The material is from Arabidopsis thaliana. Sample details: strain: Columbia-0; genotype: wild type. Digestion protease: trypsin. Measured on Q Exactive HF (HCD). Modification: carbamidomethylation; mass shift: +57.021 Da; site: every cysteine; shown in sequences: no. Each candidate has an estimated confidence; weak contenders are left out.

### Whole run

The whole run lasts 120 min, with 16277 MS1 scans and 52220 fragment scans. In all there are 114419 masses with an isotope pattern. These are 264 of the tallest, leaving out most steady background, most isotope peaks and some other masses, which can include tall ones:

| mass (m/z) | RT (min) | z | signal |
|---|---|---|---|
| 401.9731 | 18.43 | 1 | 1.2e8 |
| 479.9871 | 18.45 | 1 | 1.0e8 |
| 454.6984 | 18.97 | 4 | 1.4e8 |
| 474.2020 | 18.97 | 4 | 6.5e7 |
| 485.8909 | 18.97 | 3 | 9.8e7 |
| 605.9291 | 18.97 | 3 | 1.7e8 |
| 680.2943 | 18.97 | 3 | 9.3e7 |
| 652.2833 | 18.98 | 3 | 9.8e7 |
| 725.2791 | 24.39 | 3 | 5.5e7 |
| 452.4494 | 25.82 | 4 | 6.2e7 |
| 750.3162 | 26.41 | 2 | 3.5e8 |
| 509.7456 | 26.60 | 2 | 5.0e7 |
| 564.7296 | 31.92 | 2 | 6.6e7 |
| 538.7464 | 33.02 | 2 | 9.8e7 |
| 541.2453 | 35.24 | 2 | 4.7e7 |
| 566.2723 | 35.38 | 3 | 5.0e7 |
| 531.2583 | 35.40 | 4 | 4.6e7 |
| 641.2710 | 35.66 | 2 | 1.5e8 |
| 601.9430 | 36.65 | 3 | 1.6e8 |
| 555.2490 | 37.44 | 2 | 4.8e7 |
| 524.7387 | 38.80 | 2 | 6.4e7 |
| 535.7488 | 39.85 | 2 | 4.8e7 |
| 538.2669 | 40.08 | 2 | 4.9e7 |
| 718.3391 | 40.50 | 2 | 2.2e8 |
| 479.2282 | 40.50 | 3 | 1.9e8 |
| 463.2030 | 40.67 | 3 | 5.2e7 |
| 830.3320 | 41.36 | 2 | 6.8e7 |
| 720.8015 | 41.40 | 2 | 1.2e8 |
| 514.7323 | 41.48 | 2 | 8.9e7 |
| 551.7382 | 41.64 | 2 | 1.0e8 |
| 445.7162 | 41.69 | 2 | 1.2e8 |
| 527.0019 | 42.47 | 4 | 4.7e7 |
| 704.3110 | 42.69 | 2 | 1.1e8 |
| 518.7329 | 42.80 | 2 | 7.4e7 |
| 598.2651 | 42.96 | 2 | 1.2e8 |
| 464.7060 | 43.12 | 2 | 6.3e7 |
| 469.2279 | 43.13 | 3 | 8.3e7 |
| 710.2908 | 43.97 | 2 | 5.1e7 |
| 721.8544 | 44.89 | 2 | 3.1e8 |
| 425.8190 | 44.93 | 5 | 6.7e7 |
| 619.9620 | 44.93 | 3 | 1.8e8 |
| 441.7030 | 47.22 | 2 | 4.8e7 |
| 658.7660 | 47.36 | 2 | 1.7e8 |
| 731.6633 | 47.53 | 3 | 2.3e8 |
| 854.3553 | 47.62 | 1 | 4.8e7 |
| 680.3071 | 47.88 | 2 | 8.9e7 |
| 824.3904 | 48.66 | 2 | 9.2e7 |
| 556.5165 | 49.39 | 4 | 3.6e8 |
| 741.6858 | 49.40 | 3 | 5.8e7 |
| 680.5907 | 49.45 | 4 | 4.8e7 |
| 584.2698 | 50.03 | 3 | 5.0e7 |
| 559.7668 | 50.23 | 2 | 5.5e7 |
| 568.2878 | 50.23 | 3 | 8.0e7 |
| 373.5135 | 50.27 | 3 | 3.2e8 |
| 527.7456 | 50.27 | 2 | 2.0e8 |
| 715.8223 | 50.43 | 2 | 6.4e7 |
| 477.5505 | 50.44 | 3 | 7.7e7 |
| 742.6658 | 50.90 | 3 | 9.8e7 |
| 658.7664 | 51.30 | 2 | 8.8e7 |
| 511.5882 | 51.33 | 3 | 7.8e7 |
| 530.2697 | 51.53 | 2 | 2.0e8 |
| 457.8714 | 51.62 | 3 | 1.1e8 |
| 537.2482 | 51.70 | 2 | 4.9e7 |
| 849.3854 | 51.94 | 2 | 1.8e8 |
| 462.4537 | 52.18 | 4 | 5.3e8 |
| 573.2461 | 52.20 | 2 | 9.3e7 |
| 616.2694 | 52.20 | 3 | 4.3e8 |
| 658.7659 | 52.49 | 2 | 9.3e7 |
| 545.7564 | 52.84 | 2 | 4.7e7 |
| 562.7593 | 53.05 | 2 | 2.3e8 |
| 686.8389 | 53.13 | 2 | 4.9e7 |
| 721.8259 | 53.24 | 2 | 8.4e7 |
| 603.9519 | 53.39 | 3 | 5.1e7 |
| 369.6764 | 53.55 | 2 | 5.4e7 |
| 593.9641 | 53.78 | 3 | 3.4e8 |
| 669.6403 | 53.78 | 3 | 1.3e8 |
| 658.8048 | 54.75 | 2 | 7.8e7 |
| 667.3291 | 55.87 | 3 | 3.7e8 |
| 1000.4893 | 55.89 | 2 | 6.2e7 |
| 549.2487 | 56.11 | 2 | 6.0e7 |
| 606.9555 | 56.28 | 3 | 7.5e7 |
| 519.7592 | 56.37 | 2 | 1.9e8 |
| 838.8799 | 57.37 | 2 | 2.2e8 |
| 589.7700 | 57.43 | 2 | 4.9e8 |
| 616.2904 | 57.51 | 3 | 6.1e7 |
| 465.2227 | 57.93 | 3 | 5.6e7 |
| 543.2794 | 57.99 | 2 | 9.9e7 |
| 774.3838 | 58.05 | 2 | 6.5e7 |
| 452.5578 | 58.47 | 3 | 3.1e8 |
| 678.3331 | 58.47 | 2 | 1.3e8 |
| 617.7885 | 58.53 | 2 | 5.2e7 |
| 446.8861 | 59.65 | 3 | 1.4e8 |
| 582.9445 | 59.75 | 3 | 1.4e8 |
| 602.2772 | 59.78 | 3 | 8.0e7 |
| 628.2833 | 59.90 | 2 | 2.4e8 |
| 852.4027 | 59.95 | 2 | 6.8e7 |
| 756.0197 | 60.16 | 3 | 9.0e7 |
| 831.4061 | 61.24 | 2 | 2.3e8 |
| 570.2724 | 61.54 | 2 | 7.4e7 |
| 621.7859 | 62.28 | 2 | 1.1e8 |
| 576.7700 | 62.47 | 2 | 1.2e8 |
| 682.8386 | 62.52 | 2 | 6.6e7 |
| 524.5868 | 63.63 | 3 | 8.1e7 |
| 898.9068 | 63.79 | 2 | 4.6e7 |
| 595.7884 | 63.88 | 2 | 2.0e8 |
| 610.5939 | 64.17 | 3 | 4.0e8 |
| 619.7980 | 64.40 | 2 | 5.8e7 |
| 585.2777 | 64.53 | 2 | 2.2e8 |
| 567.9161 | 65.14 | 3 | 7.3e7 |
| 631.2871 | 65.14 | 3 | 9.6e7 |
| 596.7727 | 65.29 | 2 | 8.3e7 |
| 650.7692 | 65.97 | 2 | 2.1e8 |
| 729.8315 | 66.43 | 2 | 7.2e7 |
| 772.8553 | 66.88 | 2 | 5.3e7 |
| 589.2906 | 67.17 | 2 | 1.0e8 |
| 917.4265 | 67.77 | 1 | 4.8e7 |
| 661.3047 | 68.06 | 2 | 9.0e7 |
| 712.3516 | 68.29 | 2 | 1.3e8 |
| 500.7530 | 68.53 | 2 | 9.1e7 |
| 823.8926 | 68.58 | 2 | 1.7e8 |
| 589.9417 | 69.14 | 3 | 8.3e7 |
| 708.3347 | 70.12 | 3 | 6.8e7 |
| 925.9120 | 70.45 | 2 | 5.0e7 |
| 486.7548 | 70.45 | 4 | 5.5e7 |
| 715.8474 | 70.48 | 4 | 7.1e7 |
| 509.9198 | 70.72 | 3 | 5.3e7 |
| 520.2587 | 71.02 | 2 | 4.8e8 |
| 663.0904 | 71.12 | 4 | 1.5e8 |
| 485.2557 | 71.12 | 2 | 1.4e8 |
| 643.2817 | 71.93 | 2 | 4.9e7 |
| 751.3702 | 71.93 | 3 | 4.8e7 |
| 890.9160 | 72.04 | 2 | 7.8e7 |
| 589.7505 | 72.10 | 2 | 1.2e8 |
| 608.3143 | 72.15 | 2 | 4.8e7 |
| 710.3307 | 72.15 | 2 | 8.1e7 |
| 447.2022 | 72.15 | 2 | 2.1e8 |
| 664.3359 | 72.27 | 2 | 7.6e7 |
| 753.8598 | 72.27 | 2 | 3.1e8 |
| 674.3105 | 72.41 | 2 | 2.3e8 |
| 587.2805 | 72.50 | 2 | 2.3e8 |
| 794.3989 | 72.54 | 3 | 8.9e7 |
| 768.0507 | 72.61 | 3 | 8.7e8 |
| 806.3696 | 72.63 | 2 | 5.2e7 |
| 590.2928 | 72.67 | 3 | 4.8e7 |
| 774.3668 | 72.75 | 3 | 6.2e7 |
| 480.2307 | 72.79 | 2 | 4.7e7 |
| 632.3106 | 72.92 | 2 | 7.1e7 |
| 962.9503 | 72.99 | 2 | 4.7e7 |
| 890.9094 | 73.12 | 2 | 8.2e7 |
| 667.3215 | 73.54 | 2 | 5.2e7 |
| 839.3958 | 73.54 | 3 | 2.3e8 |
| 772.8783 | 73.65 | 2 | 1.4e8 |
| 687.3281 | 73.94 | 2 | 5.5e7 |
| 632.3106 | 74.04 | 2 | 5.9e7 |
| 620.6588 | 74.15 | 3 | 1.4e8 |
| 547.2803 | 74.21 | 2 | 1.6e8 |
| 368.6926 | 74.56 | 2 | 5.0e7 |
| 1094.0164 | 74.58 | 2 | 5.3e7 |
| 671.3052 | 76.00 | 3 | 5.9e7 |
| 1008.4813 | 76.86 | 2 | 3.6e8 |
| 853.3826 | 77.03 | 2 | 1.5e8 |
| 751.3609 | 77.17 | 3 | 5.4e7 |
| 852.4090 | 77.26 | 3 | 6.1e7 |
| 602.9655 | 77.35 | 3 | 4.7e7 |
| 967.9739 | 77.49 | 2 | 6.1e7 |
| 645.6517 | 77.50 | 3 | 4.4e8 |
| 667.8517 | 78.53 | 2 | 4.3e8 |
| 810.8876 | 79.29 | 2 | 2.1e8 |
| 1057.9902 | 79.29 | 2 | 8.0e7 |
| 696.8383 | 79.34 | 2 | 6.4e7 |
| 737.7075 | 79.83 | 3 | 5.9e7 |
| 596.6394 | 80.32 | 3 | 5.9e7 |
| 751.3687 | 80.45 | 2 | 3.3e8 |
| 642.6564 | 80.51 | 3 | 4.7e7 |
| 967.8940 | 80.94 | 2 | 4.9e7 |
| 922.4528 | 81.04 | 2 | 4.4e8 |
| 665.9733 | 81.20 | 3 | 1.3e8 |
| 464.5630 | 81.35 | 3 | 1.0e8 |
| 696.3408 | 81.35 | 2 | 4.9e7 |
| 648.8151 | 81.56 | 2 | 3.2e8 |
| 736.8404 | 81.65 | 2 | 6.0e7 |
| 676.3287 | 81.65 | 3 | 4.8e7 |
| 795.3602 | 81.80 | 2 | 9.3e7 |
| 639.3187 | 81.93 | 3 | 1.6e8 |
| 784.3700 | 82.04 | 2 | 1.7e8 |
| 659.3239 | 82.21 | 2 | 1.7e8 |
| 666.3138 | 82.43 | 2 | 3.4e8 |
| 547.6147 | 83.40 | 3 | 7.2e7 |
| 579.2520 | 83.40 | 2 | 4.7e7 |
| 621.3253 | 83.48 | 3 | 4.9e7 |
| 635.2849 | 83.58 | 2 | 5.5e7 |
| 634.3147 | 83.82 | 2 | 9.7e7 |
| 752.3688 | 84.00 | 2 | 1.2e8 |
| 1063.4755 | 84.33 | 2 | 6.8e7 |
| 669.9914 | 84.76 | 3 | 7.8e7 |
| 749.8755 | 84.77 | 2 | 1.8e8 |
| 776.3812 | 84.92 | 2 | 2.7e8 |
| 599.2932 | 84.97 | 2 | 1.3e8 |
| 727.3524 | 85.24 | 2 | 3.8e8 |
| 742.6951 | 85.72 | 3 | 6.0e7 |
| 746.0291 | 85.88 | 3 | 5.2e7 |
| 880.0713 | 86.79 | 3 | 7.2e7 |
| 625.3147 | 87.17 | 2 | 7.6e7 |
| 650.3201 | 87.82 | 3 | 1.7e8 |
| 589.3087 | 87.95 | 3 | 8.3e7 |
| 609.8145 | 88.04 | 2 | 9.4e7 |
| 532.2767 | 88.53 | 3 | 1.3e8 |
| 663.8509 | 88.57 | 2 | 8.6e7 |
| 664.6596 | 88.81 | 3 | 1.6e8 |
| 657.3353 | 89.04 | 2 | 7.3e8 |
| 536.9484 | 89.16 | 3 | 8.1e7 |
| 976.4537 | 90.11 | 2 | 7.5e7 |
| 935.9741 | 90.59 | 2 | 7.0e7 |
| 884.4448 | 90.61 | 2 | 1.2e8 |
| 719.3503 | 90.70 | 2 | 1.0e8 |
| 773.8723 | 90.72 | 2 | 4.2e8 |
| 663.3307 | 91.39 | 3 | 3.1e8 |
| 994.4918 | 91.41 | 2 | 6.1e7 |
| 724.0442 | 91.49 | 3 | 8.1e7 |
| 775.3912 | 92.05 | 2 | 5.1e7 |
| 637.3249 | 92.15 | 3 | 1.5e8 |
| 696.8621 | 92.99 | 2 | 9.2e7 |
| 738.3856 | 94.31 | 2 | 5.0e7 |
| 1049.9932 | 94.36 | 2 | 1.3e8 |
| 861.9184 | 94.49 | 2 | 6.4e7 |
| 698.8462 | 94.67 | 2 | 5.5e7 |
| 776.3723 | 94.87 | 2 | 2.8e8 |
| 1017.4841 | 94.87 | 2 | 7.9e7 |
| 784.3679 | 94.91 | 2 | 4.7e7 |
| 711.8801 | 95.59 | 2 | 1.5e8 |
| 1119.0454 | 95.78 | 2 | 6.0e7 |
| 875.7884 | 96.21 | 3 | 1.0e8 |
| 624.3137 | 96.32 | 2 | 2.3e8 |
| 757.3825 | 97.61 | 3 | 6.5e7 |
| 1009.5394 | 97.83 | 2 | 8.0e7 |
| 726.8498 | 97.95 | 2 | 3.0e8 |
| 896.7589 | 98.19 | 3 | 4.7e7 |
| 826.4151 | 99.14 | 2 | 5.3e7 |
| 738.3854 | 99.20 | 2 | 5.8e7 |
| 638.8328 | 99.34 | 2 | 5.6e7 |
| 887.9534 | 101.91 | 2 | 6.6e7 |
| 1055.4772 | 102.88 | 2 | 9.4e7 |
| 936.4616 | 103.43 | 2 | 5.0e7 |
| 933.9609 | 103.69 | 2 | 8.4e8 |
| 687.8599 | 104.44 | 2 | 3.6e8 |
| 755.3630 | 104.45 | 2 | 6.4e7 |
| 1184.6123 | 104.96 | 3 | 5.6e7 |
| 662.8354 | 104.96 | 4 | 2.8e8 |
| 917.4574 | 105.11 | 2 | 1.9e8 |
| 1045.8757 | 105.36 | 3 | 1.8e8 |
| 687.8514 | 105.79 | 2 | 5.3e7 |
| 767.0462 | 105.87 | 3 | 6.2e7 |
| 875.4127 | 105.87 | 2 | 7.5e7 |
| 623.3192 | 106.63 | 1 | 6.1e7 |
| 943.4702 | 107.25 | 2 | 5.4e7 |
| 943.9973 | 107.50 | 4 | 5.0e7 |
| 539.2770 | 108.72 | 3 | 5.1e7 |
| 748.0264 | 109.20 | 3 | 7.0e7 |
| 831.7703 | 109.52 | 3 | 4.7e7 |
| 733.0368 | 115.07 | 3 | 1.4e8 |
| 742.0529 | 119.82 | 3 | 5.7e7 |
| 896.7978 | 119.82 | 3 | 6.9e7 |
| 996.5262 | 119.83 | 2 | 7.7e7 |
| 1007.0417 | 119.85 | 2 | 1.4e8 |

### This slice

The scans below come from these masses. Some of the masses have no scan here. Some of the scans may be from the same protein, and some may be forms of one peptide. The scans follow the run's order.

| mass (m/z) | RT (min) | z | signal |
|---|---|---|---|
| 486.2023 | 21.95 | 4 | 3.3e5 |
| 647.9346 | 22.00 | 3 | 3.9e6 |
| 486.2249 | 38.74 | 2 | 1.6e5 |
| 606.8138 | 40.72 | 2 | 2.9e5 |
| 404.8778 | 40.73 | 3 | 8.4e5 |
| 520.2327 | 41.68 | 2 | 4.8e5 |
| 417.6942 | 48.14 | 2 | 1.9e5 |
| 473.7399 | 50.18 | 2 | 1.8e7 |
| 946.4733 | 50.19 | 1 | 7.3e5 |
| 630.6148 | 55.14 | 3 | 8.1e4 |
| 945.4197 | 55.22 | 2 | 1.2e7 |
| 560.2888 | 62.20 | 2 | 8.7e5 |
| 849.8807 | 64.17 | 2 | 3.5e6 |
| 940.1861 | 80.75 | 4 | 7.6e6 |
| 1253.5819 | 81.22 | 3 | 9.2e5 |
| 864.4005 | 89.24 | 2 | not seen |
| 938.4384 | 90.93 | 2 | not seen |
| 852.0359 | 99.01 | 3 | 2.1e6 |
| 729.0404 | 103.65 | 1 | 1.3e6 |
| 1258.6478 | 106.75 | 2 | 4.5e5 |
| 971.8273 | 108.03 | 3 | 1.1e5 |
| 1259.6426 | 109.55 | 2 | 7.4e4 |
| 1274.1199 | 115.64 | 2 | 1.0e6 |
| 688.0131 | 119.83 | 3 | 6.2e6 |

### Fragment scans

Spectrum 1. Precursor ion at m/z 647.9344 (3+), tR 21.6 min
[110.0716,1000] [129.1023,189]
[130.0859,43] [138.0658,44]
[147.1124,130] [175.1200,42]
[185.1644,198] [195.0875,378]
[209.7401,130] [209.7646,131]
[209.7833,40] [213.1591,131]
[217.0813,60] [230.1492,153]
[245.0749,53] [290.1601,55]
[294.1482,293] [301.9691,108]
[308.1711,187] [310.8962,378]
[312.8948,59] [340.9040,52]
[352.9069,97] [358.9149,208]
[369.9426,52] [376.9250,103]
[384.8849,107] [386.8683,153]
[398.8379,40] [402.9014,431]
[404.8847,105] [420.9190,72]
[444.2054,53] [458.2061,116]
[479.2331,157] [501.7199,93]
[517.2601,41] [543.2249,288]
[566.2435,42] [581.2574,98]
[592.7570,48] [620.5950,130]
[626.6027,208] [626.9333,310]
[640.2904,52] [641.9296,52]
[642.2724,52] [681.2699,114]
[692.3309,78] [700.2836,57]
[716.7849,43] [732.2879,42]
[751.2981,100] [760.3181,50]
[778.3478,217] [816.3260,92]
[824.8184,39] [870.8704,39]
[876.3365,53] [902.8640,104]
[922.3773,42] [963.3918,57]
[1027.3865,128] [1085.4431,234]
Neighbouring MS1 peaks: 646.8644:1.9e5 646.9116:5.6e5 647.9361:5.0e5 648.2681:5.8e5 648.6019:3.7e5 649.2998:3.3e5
Candidate: HGIGNPSDHSEDDASEM[+15.9949]K
Reliability: 0.99
Lower-ranked matches: none
Assigned peaks:
ion	m/z
imm(H)	110.0716
y1-H2O	129.1023
y1-NH3	130.0859
y1	147.1124
b2	195.0875
internal-SE	217.0813
y2-CH4SO	230.1492
internal-ED	245.0749
b3-H2O	290.1601
y2	294.1482
b3	308.1711
b9²⁺	458.2061
b5	479.2331
b10²⁺	501.7199
y5-CH4SO	517.2601
b11²⁺	566.2435
y5	581.2574
parent-CH4SO³⁺	626.6027
parent-CH4SO³⁺+i	626.9333
parent-H2O³⁺	641.9296
b13²⁺	681.2699
y13-CH4SO²⁺	700.2836
b14²⁺	716.7849
y13²⁺	732.2879
b15-H2O²⁺	751.2981
b8	778.3478
b16²⁺	824.8184
y17-CH4SO²⁺	870.8704
y17²⁺	902.8640
y9-CH4SO	963.3918
y9	1027.3865

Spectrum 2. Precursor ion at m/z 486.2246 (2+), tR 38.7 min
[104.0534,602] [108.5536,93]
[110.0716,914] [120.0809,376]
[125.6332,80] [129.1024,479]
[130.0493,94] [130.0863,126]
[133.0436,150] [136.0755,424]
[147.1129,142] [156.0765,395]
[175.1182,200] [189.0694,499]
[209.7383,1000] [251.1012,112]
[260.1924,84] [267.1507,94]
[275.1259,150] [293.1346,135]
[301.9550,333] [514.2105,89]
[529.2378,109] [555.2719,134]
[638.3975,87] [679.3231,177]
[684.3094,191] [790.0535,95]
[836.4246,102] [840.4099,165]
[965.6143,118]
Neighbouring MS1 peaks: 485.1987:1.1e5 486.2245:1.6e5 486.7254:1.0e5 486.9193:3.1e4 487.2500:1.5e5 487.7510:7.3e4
Candidate: MGVEVYHH
Reliability: 0.99
Lower-ranked matches: none
Assigned peaks:
ion	m/z
imm(M)	104.0534
imm(H)	110.0716
imm(Y)	136.0755
y1	156.0765
b2	189.0694
y2-H2O	275.1259
y2	293.1346
internal-EVYH	529.2378
y4	555.2719
b6	679.3231
y5	684.3094
y7	840.4099

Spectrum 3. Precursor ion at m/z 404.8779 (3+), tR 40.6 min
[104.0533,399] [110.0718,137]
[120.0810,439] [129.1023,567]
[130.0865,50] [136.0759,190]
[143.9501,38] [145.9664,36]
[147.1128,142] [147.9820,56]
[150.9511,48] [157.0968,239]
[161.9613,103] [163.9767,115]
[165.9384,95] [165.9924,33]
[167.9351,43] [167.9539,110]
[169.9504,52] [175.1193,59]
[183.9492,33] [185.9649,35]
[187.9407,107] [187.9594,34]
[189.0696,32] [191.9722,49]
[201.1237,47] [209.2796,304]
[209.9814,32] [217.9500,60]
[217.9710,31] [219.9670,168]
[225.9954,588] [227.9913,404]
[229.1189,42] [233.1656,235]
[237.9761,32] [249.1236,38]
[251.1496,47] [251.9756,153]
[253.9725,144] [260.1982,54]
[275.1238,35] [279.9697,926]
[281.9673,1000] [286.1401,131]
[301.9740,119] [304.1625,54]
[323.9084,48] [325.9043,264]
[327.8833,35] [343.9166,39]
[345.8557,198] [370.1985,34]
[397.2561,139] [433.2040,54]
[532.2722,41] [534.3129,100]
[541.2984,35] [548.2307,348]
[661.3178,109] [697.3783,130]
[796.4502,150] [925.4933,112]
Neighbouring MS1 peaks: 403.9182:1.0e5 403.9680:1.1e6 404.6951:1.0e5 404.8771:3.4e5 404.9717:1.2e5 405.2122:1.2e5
Against scan 2, this peptide measures about 241.18 Da heavier. Recurring here: scan 2's b2. Shifted by that mass: scan 2's y1 to 397.2561 (y3 here), y2 to 534.3129 (y4 here), y4 to 796.4502 (y6 here), y5 to 925.4933 (y7 here).
Candidate: MGVEVYHHLK
Reliability: 0.99
Lower-ranked matches: none
Assigned peaks:
ion	m/z
imm(M)	104.0533
imm(H)	110.0718
y1-H2O	129.1023
y1-NH3	130.0865
imm(Y)	136.0759
y1	147.1128
b2	189.0696
y2	260.1982
y3	397.2561
y4	534.3129
y9²⁺	541.2984
y5	697.3783
y6	796.4502
y7	925.4933

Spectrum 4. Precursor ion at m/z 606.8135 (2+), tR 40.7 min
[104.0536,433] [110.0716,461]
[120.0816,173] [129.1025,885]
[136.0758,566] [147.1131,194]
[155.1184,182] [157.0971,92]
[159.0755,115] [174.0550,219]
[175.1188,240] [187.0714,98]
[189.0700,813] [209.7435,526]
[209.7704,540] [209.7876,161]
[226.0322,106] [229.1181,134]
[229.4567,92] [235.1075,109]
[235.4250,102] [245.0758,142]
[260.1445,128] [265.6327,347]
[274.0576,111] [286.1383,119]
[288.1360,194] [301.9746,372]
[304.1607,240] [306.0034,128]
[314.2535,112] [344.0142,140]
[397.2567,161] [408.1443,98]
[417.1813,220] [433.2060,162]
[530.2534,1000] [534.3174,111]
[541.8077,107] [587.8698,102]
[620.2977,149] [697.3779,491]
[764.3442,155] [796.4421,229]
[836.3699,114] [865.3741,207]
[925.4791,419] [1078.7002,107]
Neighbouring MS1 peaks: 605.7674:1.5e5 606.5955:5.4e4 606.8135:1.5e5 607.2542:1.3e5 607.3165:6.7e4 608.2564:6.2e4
Same neutral mass as scan 3, in a different charge state and at about the same time. Shared peaks include that scan's b2, y1, y3, y4, y5, y6 and y7.
Candidate: MGVEVYHHLK
Reliability: 0.99
Lower-ranked matches: none
Assigned peaks:
ion	m/z
imm(M)	104.0536
imm(H)	110.0716
y1-H2O	129.1025
imm(Y)	136.0758
y1	147.1131
b2	189.0700
a3	260.1445
internal-GVE	286.1383
b3	288.1360
y3	397.2567
b4	417.1813
y4	534.3174
y5	697.3779
y6	796.4421
y7	925.4791

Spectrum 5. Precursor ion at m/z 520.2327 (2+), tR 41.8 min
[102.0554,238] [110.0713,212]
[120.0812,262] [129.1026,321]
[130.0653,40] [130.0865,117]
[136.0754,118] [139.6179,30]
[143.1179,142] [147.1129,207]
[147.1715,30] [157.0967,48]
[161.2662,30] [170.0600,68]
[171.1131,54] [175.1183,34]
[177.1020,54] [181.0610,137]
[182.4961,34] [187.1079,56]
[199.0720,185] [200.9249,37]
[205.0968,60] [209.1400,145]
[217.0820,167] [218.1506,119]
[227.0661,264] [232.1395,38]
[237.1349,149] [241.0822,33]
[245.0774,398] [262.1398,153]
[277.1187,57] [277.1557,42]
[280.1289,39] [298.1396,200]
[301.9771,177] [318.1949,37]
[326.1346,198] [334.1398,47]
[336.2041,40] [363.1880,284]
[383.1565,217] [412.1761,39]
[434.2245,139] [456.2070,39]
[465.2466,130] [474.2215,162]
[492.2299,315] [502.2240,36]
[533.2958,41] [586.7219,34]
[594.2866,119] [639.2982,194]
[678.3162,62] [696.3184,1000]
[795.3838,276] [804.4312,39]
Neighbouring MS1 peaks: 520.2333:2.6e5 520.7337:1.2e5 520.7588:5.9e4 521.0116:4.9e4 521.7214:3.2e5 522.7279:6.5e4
Candidate: EDVGFETDK
Reliability: 0.99
Lower-ranked matches: none
Assigned peaks:
ion	m/z
a1	102.0554
imm(F)	120.0812
y1-H2O	129.1026
y1-NH3	130.0865
y1	147.1129
internal-VG	157.0967
internal-GF-CO	177.1020
internal-GF	205.0968
a2	217.0820
b2-H2O	227.0661
b2	245.0774
y2	262.1398
internal-FE	277.1187
b3-H2O	326.1346
internal-GFE	334.1398
y3	363.1880
b4-H2O	383.1565
y4-H2O	474.2215
y4	492.2299
y5	639.2982
y6-H2O	678.3162
y6	696.3184
y7	795.3838

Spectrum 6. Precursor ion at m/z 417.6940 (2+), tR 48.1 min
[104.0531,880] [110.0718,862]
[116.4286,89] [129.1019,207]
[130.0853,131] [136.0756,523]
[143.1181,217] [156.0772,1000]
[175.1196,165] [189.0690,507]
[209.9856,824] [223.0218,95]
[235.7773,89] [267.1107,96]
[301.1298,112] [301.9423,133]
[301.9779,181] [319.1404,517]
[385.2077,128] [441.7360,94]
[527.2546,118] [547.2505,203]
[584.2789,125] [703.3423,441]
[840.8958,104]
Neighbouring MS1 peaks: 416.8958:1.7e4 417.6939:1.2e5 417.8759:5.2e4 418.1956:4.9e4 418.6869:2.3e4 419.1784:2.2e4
Against scan 2, the neutral mass is about 137.06 Da lighter. Recurring here: scan 2's b2 and y1. Moved by the same mass: that scan's y5 to 547.2505 (y4 here), y7 to 703.3423 (y6 here).
Candidate: MGVEVYH
Reliability: 0.99
Lower-ranked matches: none
Assigned peaks:
ion	m/z
imm(M)	104.0531
imm(H)	110.0718
imm(Y)	136.0756
y1	156.0772
b2	189.0690
y2-H2O	301.1298
y2	319.1404
internal-GVEV	385.2077
y4	547.2505
y6	703.3423

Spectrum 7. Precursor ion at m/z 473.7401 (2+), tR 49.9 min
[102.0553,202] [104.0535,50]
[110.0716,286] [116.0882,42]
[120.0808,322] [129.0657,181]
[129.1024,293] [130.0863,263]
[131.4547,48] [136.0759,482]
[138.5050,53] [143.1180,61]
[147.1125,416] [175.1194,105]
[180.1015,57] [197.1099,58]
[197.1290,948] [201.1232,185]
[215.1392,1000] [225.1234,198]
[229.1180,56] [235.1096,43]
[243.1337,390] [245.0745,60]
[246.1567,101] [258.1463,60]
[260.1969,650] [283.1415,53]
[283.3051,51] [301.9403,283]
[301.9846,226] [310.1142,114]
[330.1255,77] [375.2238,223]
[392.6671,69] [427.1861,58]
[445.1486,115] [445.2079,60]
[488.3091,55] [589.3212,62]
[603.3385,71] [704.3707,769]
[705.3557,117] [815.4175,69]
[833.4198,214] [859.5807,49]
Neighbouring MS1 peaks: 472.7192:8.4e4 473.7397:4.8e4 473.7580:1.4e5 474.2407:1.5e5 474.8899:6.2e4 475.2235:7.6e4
Candidate: EIDDVDIK
Reliability: 0.95
Lower-ranked matches: none
Assigned peaks:
ion	m/z
a1	102.0553
y1-H2O	129.1024
y1-NH3	130.0863
y1	147.1125
a2	215.1392
b2-H2O	225.1234
b2	243.1337
y2	260.1969
y3	375.2238
y5	589.3212

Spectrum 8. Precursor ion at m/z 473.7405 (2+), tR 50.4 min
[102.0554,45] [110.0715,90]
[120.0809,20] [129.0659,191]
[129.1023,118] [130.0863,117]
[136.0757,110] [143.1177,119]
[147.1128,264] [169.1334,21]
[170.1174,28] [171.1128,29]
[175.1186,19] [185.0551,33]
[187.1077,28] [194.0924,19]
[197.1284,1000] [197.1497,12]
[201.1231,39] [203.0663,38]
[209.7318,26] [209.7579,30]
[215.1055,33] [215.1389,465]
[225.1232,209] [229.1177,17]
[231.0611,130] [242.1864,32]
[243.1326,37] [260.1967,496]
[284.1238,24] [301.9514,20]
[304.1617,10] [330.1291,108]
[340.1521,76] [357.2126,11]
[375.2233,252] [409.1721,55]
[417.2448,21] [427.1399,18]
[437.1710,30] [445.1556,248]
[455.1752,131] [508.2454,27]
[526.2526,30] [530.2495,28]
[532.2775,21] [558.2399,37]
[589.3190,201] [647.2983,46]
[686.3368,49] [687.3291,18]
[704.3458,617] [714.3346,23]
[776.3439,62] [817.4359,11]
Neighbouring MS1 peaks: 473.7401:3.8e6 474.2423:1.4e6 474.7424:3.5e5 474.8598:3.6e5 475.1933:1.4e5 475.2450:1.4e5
Same precursor as scan 7. Recurring here: that scan's b2, y1, y2, y3 and y5.
Candidate: EIDDVDIK
Reliability: 0.99
Lower-ranked matches: none
Assigned peaks:
ion	m/z
a1	102.0554
y1-H2O	129.1023
y1-NH3	130.0863
y1	147.1128
internal-ID-CO	201.1231
internal-DD-CO	203.0663
a2	215.1389
b2-H2O	225.1232
internal-ID	229.1177
internal-DD	231.0611
y2-H2O	242.1864
b2	243.1326
y2	260.1967
internal-DDV	330.1291
b3-H2O	340.1521
y3-H2O	357.2126
y3	375.2233
internal-DDVD	445.1556
b4-H2O	455.1752
y5	589.3190
y6-H2O	686.3368
y6	704.3458
y7	817.4359

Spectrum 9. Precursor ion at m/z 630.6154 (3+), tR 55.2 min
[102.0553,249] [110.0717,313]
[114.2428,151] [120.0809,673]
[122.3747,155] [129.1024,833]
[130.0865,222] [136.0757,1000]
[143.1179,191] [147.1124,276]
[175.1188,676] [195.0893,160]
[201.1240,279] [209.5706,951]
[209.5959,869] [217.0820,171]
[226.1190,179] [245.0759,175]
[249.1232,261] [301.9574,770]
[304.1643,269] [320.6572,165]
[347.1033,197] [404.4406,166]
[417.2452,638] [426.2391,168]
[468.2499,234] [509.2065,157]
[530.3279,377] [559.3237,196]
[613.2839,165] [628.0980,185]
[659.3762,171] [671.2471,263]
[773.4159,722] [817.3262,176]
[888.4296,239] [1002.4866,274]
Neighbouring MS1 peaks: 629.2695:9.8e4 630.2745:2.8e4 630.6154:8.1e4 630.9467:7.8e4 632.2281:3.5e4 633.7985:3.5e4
Candidate: EAADCAAQANDGGELLER
Reliability: 0.99
Lower-ranked matches: none
Assigned peaks:
ion	m/z
a1	102.0553
y1	175.1188
y2	304.1643
internal-ADC	347.1033
y3	417.2452
y4	530.3279
y5	659.3762
b7-H2O	671.2471
y7	773.4159
b8	817.3262
y8	888.4296
y9	1002.4866

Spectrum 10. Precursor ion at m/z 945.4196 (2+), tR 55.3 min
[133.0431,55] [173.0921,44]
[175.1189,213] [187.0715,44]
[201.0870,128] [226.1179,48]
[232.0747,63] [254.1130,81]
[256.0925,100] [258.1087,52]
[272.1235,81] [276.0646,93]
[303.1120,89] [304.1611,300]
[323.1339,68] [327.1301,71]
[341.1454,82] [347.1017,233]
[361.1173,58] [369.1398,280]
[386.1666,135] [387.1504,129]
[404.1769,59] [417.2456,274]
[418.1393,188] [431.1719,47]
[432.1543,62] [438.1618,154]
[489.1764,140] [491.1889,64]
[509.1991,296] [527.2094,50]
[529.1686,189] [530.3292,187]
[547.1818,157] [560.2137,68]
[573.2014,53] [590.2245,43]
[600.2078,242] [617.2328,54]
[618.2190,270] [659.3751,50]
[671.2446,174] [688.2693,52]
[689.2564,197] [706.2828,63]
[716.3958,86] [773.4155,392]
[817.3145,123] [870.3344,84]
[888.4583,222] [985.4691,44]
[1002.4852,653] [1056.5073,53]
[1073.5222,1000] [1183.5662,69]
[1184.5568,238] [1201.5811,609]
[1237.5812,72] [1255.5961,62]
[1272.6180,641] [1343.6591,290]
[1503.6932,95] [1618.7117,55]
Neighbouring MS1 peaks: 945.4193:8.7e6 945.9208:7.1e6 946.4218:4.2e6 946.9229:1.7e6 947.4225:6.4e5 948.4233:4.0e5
The same neutral mass as scan 9, at another charge and at about the same time. The peaks in common include scan 9's b8, y1, y2, y3, y4, y5, y7 and y9.
Candidate: EAADCAAQANDGGELLER
Reliability: 0.99
Lower-ranked matches: none
Assigned peaks:
ion	m/z
imm(C(cam))	133.0431
a2	173.0921
y1	175.1189
internal-AD	187.0715
b2	201.0870
internal-CA	232.0747
b3-H2O	254.1130
internal-AAD	258.1087
b3	272.1235
internal-DC	276.0646
internal-CAA	303.1120
y2	304.1611
internal-ADC	347.1017
b4-H2O	369.1398
b4	387.1504
y3	417.2456
internal-AADC	418.1393
internal-CAAQ	431.1719
b5-H2O	529.1686
y4	530.3292
b5	547.1818
a6	590.2245
b6-H2O	600.2078
b6	618.2190
y5	659.3751
b7-H2O	671.2446
b7	689.2564
y6	716.3958
y7	773.4155
b8	817.3145
b9-H2O	870.3344
y9	1002.4852
y10	1073.5222
y11-H2O	1183.5662
y11-NH3	1184.5568
y11	1201.5811
y12-NH3	1255.5961
y12	1272.6180
y13	1343.6591
y14	1503.6932
y15	1618.7117

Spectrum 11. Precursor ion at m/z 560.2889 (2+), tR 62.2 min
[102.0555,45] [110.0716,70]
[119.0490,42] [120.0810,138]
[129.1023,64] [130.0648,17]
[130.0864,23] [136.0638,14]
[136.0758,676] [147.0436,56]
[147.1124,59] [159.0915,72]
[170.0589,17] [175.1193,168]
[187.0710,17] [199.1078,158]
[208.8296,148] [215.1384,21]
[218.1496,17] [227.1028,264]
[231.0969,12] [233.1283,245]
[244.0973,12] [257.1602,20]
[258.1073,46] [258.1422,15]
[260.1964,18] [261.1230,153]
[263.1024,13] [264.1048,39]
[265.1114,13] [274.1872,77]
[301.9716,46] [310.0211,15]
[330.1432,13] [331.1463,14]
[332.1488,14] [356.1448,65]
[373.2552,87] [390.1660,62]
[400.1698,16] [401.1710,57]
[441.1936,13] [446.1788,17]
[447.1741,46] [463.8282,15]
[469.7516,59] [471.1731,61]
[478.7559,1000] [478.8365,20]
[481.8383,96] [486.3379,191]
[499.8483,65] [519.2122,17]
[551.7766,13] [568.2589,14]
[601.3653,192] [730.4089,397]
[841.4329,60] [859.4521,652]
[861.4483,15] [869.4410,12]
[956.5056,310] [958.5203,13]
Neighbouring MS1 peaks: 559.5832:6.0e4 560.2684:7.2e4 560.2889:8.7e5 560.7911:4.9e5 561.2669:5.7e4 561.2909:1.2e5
Candidate: YPEEDLVVR
Reliability: 0.99
Lower-ranked matches: none
Assigned peaks:
ion	m/z
imm(E)	102.0555
imm(Y)	136.0758
y1	175.1193
internal-PE-CO	199.1078
internal-PE	227.1028
a2	233.1283
y2-NH3	257.1602
b2	261.1230
y2	274.1872
internal-PEE	356.1448
y3	373.2552
b3	390.1660
y8-H2O²⁺	469.7516
internal-PEED	471.1731
y8²⁺	478.7559
y4	486.3379
b4	519.2122
parent-NH3²⁺	551.7766
y5	601.3653
y6	730.4089
y7-H2O	841.4329
y7	859.4521
y8	956.5056

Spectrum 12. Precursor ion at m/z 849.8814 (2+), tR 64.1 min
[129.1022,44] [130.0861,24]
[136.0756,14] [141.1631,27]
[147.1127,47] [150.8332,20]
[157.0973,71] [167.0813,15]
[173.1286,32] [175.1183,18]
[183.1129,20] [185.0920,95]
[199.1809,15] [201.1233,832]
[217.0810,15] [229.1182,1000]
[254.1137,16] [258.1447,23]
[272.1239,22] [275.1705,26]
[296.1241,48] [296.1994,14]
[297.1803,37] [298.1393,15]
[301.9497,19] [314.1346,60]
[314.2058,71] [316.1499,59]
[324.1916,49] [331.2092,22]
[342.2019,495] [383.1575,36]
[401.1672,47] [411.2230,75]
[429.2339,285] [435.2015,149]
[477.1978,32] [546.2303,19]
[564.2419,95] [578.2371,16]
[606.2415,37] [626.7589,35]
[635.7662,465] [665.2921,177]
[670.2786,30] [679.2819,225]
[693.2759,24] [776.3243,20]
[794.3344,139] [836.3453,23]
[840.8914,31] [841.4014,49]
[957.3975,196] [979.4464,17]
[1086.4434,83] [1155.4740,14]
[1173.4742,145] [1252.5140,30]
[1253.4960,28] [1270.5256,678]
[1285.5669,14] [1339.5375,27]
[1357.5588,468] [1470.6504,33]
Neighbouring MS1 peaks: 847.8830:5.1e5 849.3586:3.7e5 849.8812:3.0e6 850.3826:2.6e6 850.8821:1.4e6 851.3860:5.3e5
Candidate: DLISPSEYETECQK
Reliability: 0.99
Lower-ranked matches: none
Assigned peaks:
ion	m/z
y1-H2O	129.1022
y1-NH3	130.0861
imm(Y)	136.0756
y1	147.1127
internal-SP-CO	157.0973
internal-SP-H2O	167.0813
internal-SP	185.0920
a2	201.1233
internal-SE	217.0810
b2	229.1182
internal-SPS-H2O	254.1137
y2-NH3	258.1447
internal-SPS	272.1239
y2	275.1705
internal-PSE-H2O	296.1241
internal-PSE	314.1346
a3	314.2058
b3-H2O	324.1916
b3	342.2019
internal-SPSE	401.1672
b4-H2O	411.2230
b4	429.2339
y3	435.2015
internal-PSEY	477.1978
y4-H2O	546.2303
y4	564.2419
y9-H2O²⁺	578.2371
internal-PSEYE	606.2415
y10-H2O²⁺	626.7589
y10²⁺	635.7662
y5	665.2921
y11-H2O²⁺	670.2786
y11²⁺	679.2819
y6-H2O	776.3243
y6	794.3344
y7	957.3975
y8	1086.4434
y9	1173.4742
y10-H2O	1252.5140
y10-NH3	1253.4960
y10	1270.5256
y11-H2O	1339.5375
y11	1357.5588
y12	1470.6504

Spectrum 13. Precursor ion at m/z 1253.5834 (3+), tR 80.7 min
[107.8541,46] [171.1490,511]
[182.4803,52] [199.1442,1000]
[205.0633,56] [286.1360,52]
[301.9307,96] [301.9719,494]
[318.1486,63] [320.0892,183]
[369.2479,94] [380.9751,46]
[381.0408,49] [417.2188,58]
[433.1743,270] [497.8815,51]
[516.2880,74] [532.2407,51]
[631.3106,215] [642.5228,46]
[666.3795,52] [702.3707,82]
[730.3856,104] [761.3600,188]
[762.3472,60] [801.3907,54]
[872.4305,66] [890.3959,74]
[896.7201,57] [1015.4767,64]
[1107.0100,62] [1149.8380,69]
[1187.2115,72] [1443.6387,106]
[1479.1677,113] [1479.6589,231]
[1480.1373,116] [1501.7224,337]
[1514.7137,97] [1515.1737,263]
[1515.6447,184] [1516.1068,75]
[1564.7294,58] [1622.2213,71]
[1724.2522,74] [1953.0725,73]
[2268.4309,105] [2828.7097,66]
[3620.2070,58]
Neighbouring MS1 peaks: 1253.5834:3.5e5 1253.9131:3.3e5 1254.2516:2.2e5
Candidate: VVIGM[+15.9949]DVAASEFYSEDKTYDLN[+0.9840]FKEENNNGSQK
Reliability: 0.80
Lower-ranked matches: none
Assigned peaks:
ion	m/z
a2	171.1490
b2	199.1442
internal-GM[+15.9949]	205.0633
internal-IGM[+15.9949]	318.1486
b4	369.2479
internal-VIGM[+15.9949]	417.2188
internal-IGM[+15.9949]D	433.1743
b5	516.2880
b6	631.3106
b7	730.3856
y7	761.3600
y8	890.3959
y17²⁺	1015.4767
y30³⁺	1149.8380
y25²⁺	1479.6589
y26²⁺	1515.1737
y27²⁺	1564.7294
y28²⁺	1622.2213
y30²⁺	1724.2522

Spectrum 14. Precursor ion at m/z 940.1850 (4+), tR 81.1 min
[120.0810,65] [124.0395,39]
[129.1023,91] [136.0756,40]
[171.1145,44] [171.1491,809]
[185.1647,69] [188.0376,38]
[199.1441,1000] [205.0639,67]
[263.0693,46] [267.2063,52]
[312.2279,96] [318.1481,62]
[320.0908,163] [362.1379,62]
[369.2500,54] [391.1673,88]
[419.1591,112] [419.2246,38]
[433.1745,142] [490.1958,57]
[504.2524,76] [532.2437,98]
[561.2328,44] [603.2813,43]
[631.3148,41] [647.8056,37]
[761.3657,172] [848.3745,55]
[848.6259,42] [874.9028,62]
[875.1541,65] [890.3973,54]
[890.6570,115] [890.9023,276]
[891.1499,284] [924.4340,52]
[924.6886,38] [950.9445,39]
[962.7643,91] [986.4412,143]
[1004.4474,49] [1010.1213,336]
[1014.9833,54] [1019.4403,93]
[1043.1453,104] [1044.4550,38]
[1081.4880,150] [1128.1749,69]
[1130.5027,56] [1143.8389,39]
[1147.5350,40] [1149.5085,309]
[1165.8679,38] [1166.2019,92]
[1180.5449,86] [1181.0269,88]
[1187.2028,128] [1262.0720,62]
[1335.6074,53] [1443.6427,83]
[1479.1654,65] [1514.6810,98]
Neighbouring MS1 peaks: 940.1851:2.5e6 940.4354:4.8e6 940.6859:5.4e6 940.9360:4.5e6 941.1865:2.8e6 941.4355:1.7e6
Candidate: VVIGM[+15.9949]DVAASEFYSEDKTYDLNFKEENNNGSQK
Reliability: 0.99
Lower-ranked matches: none
Assigned peaks:
ion	m/z
imm(F)	120.0810
y1-H2O	129.1023
imm(Y)	136.0756
internal-IG	171.1145
a2	171.1491
b2	199.1441
internal-GM[+15.9949]	205.0639
internal-M[+15.9949]D	263.0693
b3	312.2279
internal-IGM[+15.9949]	318.1481
internal-GM[+15.9949]D	320.0908
internal-M[+15.9949]DV	362.1379
b4	369.2500
internal-GM[+15.9949]DV	419.1591
y4	419.2246
internal-IGM[+15.9949]D	433.1745
b6	631.3148
y11²⁺	647.8056
y8	890.3973
y31⁴⁺	890.6570
y31⁴⁺+i	890.9023
y31⁴⁺+2i	891.1499
y16²⁺	950.9445
y24³⁺	962.7643
y25³⁺	986.4412
y26³⁺	1010.1213
y17²⁺	1014.9833
y9	1019.4403
y27³⁺	1043.1453
y28³⁺	1081.4880
y29³⁺	1130.5027
y10	1147.5350
y30³⁺	1149.5085
y20²⁺	1180.5449
y31³⁺	1187.2028
y21²⁺	1262.0720
y22²⁺	1335.6074
y24²⁺	1443.6427
y25²⁺	1479.1654
y26²⁺	1514.6810

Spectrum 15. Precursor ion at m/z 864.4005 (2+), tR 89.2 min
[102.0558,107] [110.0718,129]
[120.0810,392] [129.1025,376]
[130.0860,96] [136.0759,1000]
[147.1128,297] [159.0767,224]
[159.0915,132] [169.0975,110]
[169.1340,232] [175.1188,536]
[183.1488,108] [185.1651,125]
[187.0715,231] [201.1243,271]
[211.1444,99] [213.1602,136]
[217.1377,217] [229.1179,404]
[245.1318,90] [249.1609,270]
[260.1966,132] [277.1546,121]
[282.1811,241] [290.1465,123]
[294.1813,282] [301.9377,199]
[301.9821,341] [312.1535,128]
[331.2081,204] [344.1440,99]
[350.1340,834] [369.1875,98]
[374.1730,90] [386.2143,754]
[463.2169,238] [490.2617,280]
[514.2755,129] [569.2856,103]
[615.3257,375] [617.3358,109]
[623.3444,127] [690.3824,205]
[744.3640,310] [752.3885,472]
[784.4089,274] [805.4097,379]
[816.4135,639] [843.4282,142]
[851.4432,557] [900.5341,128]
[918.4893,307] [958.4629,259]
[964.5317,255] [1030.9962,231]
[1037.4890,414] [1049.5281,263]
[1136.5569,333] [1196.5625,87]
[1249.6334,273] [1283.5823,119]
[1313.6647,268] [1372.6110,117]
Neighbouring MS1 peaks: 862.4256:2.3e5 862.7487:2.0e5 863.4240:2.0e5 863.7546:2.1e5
Candidate: VEDTSM[+15.9949]MLDSLSLDR
Reliability: 0.90
Lower-ranked matches: none
Assigned peaks:
ion	m/z
imm(E)	102.0558
y1	175.1188
a2	201.1243
b2	229.1179
y2	290.1465
b3	344.1440
y4	490.2617
y6	690.3824
y7	805.4097
y8	918.4893
y9	1049.5281
y10	1196.5625

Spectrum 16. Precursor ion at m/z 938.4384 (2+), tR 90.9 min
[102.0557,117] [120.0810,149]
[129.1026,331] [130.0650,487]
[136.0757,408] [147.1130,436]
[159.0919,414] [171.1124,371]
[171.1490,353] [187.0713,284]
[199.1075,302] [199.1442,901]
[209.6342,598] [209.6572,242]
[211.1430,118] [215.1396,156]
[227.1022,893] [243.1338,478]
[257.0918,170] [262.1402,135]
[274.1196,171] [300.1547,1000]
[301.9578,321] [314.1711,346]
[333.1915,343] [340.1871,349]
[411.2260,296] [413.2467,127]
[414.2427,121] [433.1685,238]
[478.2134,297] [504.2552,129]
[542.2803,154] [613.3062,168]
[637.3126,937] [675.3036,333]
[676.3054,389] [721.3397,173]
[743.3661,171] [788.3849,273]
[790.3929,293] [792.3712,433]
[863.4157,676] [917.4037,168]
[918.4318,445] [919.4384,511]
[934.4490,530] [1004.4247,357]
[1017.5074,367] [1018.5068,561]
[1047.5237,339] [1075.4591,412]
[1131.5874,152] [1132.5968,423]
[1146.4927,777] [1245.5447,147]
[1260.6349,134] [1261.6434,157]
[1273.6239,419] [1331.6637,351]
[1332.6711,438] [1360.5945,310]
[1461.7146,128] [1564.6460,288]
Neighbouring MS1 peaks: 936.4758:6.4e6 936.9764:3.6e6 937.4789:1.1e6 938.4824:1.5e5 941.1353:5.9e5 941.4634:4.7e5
Candidate: VVIGM[+15.9949]DVAASEFYSEDK
Reliability: 0.99
Lower-ranked matches: none
Assigned peaks:
ion	m/z
imm(E)	102.0557
imm(F)	120.0810
y1-H2O	129.1026
imm(Y)	136.0757
y1	147.1130
a2	171.1490
b2	199.1442
y2	262.1402
y4	478.2134
b6-H2O	613.3062
y8	1004.4247
y9	1075.4591
y10	1146.4927
y12	1360.5945
y14	1564.6460

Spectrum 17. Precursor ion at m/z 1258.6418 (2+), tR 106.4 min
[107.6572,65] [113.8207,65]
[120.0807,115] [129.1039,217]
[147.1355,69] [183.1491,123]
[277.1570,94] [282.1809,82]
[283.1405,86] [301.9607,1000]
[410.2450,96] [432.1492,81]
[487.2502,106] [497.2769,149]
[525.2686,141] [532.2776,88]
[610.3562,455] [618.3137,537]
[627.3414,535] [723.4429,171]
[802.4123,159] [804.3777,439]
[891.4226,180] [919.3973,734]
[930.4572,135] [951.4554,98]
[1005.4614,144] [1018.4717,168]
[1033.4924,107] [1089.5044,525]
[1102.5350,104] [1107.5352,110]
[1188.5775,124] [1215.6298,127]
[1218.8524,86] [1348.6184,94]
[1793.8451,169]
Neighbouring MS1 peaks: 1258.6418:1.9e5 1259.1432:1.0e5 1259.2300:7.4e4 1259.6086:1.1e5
Candidate: IPGGATLIFDTELVAVN[+0.9840]GEPSSEAK
Reliability: 0.90
Lower-ranked matches: none
Assigned peaks:
ion	m/z
imm(F)	120.0807
y1-H2O	129.1039
a2	183.1491
internal-PGGA	283.1405
b6	497.2769
b7	610.3562
y6	618.3137
b8	723.4429
y8	804.3777
y9	919.3973
y10	1018.4717
y11	1089.5044
y12	1188.5775
b12	1215.6298
y17	1793.8451

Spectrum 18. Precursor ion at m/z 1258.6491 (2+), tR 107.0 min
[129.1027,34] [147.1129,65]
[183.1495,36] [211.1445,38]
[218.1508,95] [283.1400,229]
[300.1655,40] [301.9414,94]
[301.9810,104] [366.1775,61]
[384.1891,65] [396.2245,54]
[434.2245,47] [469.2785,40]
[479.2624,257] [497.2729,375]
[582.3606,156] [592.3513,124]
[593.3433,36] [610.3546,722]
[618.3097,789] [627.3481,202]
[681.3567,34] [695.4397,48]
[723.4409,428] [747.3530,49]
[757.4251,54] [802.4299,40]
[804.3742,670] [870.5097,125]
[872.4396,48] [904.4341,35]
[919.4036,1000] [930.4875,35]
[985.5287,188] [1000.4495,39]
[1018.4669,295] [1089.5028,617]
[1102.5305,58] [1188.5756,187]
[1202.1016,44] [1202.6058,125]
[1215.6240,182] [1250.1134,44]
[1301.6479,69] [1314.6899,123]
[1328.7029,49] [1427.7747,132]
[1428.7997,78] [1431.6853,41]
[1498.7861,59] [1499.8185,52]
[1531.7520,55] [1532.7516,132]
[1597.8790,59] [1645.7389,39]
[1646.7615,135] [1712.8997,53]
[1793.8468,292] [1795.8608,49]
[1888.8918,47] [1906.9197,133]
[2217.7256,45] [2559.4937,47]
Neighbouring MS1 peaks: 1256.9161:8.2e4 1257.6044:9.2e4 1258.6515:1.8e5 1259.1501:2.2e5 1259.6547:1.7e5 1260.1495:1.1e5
The same precursor as scan 17. The peaks in common include that scan's b12, y6, y8, y9, y10, y11, y12 and y17.
Candidate: IPGGATLIFDTELVAVN[+0.9840]GEPSSEAK
Reliability: 0.99
Lower-ranked matches: none
Assigned peaks:
ion	m/z
y1-H2O	129.1027
y1	147.1129
a2	183.1495
b2	211.1445
y2	218.1508
internal-PGGA	283.1400
internal-PGGAT	384.1891
b5	396.2245
y4	434.2245
a6	469.2785
b6-H2O	479.2624
b6	497.2729
a7	582.3606
b7-H2O	592.3513
b7	610.3546
y6	618.3097
b8	723.4409
y7	747.3530
y8	804.3742
b9	870.5097
y9	919.4036
b10	985.5287
y10-H2O	1000.4495
y10	1018.4669
y11	1089.5028
y12	1188.5756
y24²⁺	1202.1016
b12	1215.6240
y13	1301.6479
b13	1328.7029
b14	1427.7747
y15	1531.7520
b16	1597.8790
y16	1646.7615
b17	1712.8997
y17	1793.8468
y18	1906.9197

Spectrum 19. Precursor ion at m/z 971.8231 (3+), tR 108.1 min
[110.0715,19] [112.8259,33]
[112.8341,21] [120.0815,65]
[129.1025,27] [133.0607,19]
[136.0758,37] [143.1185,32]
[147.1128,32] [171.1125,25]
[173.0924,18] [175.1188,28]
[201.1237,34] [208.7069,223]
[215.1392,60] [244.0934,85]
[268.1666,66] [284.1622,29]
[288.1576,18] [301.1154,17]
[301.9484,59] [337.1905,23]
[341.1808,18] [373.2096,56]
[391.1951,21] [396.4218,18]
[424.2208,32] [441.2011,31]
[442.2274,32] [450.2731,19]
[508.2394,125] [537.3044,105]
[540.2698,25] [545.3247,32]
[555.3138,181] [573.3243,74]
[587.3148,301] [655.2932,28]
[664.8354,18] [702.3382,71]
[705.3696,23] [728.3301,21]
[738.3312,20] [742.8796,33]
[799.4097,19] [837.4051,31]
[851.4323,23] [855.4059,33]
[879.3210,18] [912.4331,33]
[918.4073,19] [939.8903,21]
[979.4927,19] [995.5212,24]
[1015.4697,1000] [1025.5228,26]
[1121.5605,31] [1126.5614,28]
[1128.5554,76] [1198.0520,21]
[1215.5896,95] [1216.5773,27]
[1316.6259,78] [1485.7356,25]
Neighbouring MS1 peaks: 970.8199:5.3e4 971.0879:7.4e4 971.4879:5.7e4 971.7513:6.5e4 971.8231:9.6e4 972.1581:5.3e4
Candidate: ATLSSLPDEVVDTVGITSLPSEDPVSER
Reliability: 0.90
Lower-ranked matches: none
Assigned peaks:
ion	m/z
internal-GI-CO	143.1185
internal-GI	171.1125
b2	173.0924
y1	175.1188
internal-LS	201.1237
internal-TL	215.1392
b3-H2O	268.1666
internal-PVS	284.1622
internal-LSS	288.1576
b4	373.2096
y3	391.1951
internal-PDEV	441.2011
b5-H2O	442.2274
y9²⁺	508.2394
internal-PDEVV	540.2698
b6-H2O	555.3138
b6	573.3243
y5	587.3148
internal-PDEVVD	655.2932
y6	702.3382
y8	918.4073
y9	1015.4697
y10	1128.5554
y11	1215.5896
y12	1316.6259

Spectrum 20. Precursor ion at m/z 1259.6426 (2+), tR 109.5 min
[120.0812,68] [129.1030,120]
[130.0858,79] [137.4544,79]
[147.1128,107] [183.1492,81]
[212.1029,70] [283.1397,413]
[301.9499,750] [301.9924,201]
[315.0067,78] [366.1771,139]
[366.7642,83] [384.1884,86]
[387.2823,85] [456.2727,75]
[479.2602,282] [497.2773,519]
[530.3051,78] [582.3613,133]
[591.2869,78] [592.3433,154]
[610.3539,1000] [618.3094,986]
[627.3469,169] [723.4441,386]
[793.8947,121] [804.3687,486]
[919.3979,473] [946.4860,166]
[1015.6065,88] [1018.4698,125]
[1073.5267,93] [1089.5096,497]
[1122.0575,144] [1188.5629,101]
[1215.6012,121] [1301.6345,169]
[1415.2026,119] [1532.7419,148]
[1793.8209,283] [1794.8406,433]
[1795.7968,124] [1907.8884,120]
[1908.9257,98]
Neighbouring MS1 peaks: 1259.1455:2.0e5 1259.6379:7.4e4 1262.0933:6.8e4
Candidate: IPGGATLIFDTELVAVN[+0.9840]GEPSSEAK selected as M+2
Reliability: 0.85
Lower-ranked matches: none
Assigned peaks:
ion	m/z
imm(F)	120.0812
y1-H2O	129.1030
y1-NH3	130.0858
y1	147.1128
a2	183.1492
internal-PGG	212.1029
internal-PGGA	283.1397
internal-PGGAT	384.1884
b6-H2O	479.2602
b6	497.2773
a7	582.3613
b7-H2O	592.3433
b7	610.3539
y6	618.3094
b8	723.4441
y8	804.3687
y9	919.3979
y10	1018.4698
y11	1089.5096
y12	1188.5629
y13	1301.6345
y17	1793.8209

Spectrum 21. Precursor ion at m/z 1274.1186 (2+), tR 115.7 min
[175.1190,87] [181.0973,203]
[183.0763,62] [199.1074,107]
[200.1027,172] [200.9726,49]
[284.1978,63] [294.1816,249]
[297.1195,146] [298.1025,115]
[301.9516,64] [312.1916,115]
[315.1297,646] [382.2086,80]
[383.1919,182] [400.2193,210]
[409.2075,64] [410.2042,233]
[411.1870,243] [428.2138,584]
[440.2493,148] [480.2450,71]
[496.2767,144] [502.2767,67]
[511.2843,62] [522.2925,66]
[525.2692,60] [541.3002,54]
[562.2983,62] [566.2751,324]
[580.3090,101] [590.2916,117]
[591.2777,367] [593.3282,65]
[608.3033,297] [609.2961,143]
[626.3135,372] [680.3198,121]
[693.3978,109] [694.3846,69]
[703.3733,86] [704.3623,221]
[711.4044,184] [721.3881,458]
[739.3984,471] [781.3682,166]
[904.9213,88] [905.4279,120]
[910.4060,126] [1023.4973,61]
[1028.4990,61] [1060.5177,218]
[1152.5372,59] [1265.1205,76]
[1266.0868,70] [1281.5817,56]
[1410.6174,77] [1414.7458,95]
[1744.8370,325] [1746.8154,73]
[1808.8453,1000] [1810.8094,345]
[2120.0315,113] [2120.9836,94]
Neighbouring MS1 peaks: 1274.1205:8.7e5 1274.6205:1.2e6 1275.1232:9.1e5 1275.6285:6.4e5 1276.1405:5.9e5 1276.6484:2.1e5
Candidate: QADLPTIPSTLEEELETNPFM[+15.9949]R
Reliability: 0.99
Lower-ranked matches: none
Assigned peaks:
ion	m/z
y1	175.1190
internal-PT-H2O	181.0973
b2-NH3	183.0763
internal-PT	199.1074
b2	200.1027
internal-LPT-H2O	294.1816
b3-H2O	297.1195
b3-NH3	298.1025
internal-LPT	312.1916
b3	315.1297
a4	400.2193
b4-H2O	410.2042
b4-NH3	411.1870
b4	428.2138
internal-PTIPS	496.2767
y4-CH4SO	502.2767
b5	525.2692
y4	566.2751
b6-H2O	608.3033
b6-NH3	609.2961
b6	626.3135
y5	680.3198
a7	711.4044
b7-H2O	721.3881
b7	739.3984
y6	781.3682
y15²⁺	904.9213
y15²⁺+i	905.4279
y7	910.4060
y8	1023.4973
y18²⁺	1060.5177
y9	1152.5372
parent-H2O²⁺	1265.1205
y10	1281.5817
y11	1410.6174
y15-CH4SO	1744.8370
y15	1808.8453
y18	2120.0315

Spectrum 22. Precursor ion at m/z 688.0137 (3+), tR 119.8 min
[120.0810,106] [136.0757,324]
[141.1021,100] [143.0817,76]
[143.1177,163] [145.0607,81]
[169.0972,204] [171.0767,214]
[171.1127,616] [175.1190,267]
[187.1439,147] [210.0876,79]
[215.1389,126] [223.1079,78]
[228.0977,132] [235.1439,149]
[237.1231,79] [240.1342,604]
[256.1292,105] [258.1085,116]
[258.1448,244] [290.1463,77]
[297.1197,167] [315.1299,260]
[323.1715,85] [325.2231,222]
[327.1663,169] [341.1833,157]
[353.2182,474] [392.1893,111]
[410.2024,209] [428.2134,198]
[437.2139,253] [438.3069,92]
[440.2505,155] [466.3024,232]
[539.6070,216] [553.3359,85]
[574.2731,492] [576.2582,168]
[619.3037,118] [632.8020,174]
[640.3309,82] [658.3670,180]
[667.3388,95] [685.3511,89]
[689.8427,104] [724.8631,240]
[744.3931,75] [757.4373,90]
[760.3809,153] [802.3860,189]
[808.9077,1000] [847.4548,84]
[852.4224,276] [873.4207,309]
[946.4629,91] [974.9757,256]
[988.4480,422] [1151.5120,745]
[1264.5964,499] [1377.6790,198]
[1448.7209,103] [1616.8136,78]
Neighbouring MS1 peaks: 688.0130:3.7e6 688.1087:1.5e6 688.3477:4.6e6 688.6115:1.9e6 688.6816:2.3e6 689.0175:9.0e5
Candidate: IGSTSPAALLYDALDHFDR
Reliability: 0.99
Lower-ranked matches: none
Assigned peaks:
ion	m/z
imm(F)	120.0810
imm(Y)	136.0757
internal-PA-CO	141.1021
internal-AA	143.0817
a2	143.1177
internal-GS	145.0607
internal-PA	169.0972
b2	171.1127
y1	175.1190
b3-H2O	240.1342
internal-SPA	256.1292
b3	258.1448
y2	290.1463
internal-SPAA	327.1663
b4-H2O	341.1833
internal-PAAL	353.2182
b5-H2O	428.2134
y3	437.2139
internal-PAALL	466.3024
y4	574.2731
y9²⁺	576.2582
y10²⁺	632.8020
b8-H2O	667.3388
b8	685.3511
y12²⁺	724.8631
y13²⁺	760.3809
y6	802.3860
y14²⁺	808.9077
y15²⁺	852.4224
y7	873.4207
y17²⁺	946.4629
y18²⁺	974.9757
y8	988.4480
y9	1151.5120
y10	1264.5964
y11	1377.6790
y12	1448.7209
y14	1616.8136

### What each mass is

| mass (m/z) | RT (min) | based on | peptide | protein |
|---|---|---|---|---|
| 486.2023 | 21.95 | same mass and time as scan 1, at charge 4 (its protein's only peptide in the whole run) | HGIGNPSDHSEDDASEM[+15.9949]K | DMP2 (rests on one peptide) |
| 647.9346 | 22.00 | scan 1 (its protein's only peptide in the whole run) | HGIGNPSDHSEDDASEM[+15.9949]K | DMP2 (rests on one peptide) |
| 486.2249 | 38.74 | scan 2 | MGVEVYHH | ENO2 |
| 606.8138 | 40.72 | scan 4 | MGVEVYHHLK | ENO2 |
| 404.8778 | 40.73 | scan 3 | MGVEVYHHLK | ENO2 |
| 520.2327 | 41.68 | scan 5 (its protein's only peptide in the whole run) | EDVGFETDK | At2g03410 (rests on one peptide) |
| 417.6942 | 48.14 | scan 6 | MGVEVYH | ENO2 |
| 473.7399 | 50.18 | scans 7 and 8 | EIDDVDIK | Mitochondrial proton/calcium exchanger protein (A0A7G2EVE8) |
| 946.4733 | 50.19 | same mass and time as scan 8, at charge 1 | EIDDVDIK | Mitochondrial proton/calcium exchanger protein (A0A7G2EVE8) |
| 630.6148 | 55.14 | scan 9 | EAADCAAQANDGGELLER | VCL1 |
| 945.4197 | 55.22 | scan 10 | EAADCAAQANDGGELLER | VCL1 |
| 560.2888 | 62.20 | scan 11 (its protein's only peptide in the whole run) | YPEEDLVVR | SCPL42 (rests on one peptide) |
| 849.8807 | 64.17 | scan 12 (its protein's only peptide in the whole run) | DLISPSEYETECQK | VPS28-1 (rests on one peptide) |
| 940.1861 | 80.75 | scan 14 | VVIGM[+15.9949]DVAASEFYSEDKTYDLNFKEENNNGSQK | ENO2 |
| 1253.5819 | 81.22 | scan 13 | VVIGM[+15.9949]DVAASEFYSEDKTYDLN[+0.9840]FKEENNNGSQK (uncertain) | ENO2, if the peptide is right |
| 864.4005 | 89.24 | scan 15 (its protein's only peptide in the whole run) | VEDTSM[+15.9949]MLDSLSLDR | ESD4 (rests on one peptide) |
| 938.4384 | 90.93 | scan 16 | VVIGM[+15.9949]DVAASEFYSEDK | ENO2 |
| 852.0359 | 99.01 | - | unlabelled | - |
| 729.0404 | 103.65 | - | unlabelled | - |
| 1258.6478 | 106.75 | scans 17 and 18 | IPGGATLIFDTELVAVN[+0.9840]GEPSSEAK | FKBP15-1 |
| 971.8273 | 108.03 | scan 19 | ATLSSLPDEVVDTVGITSLPSEDPVSER | Mitochondrial proton/calcium exchanger protein (A0A7G2EVE8) |
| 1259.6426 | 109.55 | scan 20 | IPGGATLIFDTELVAVN[+0.9840]GEPSSEAK selected as M+2 | FKBP15-1 |
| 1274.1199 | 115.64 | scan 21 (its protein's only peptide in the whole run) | QADLPTIPSTLEEELETNPFM[+15.9949]R | GLX2-2 (rests on one peptide) |
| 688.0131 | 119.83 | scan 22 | IGSTSPAALLYDALDHFDR | VCL1 |

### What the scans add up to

- Scans 2, 3, 4, 6, 14 and 16: 5 peptides of Bifunctional enolase 2/transcriptional activator (ENO2, P25696). These scans cover residues 189-198 and 245-277 of its 444 residues. Scan 13 may belong here too.
- Scans 7, 8 and 19: 2 peptides of Mitochondrial proton/calcium exchanger protein (AT9943_LOCUS14071, A0A7G2EVE8). These scans cover residues 488-515 and 671-678 of its 755 residues.
- Scans 9, 10 and 22: 2 peptides of Protein VACUOLELESS1 (VCL1, Q93VQ0). These scans cover residues 356-374 and 819-836 of its 858 residues.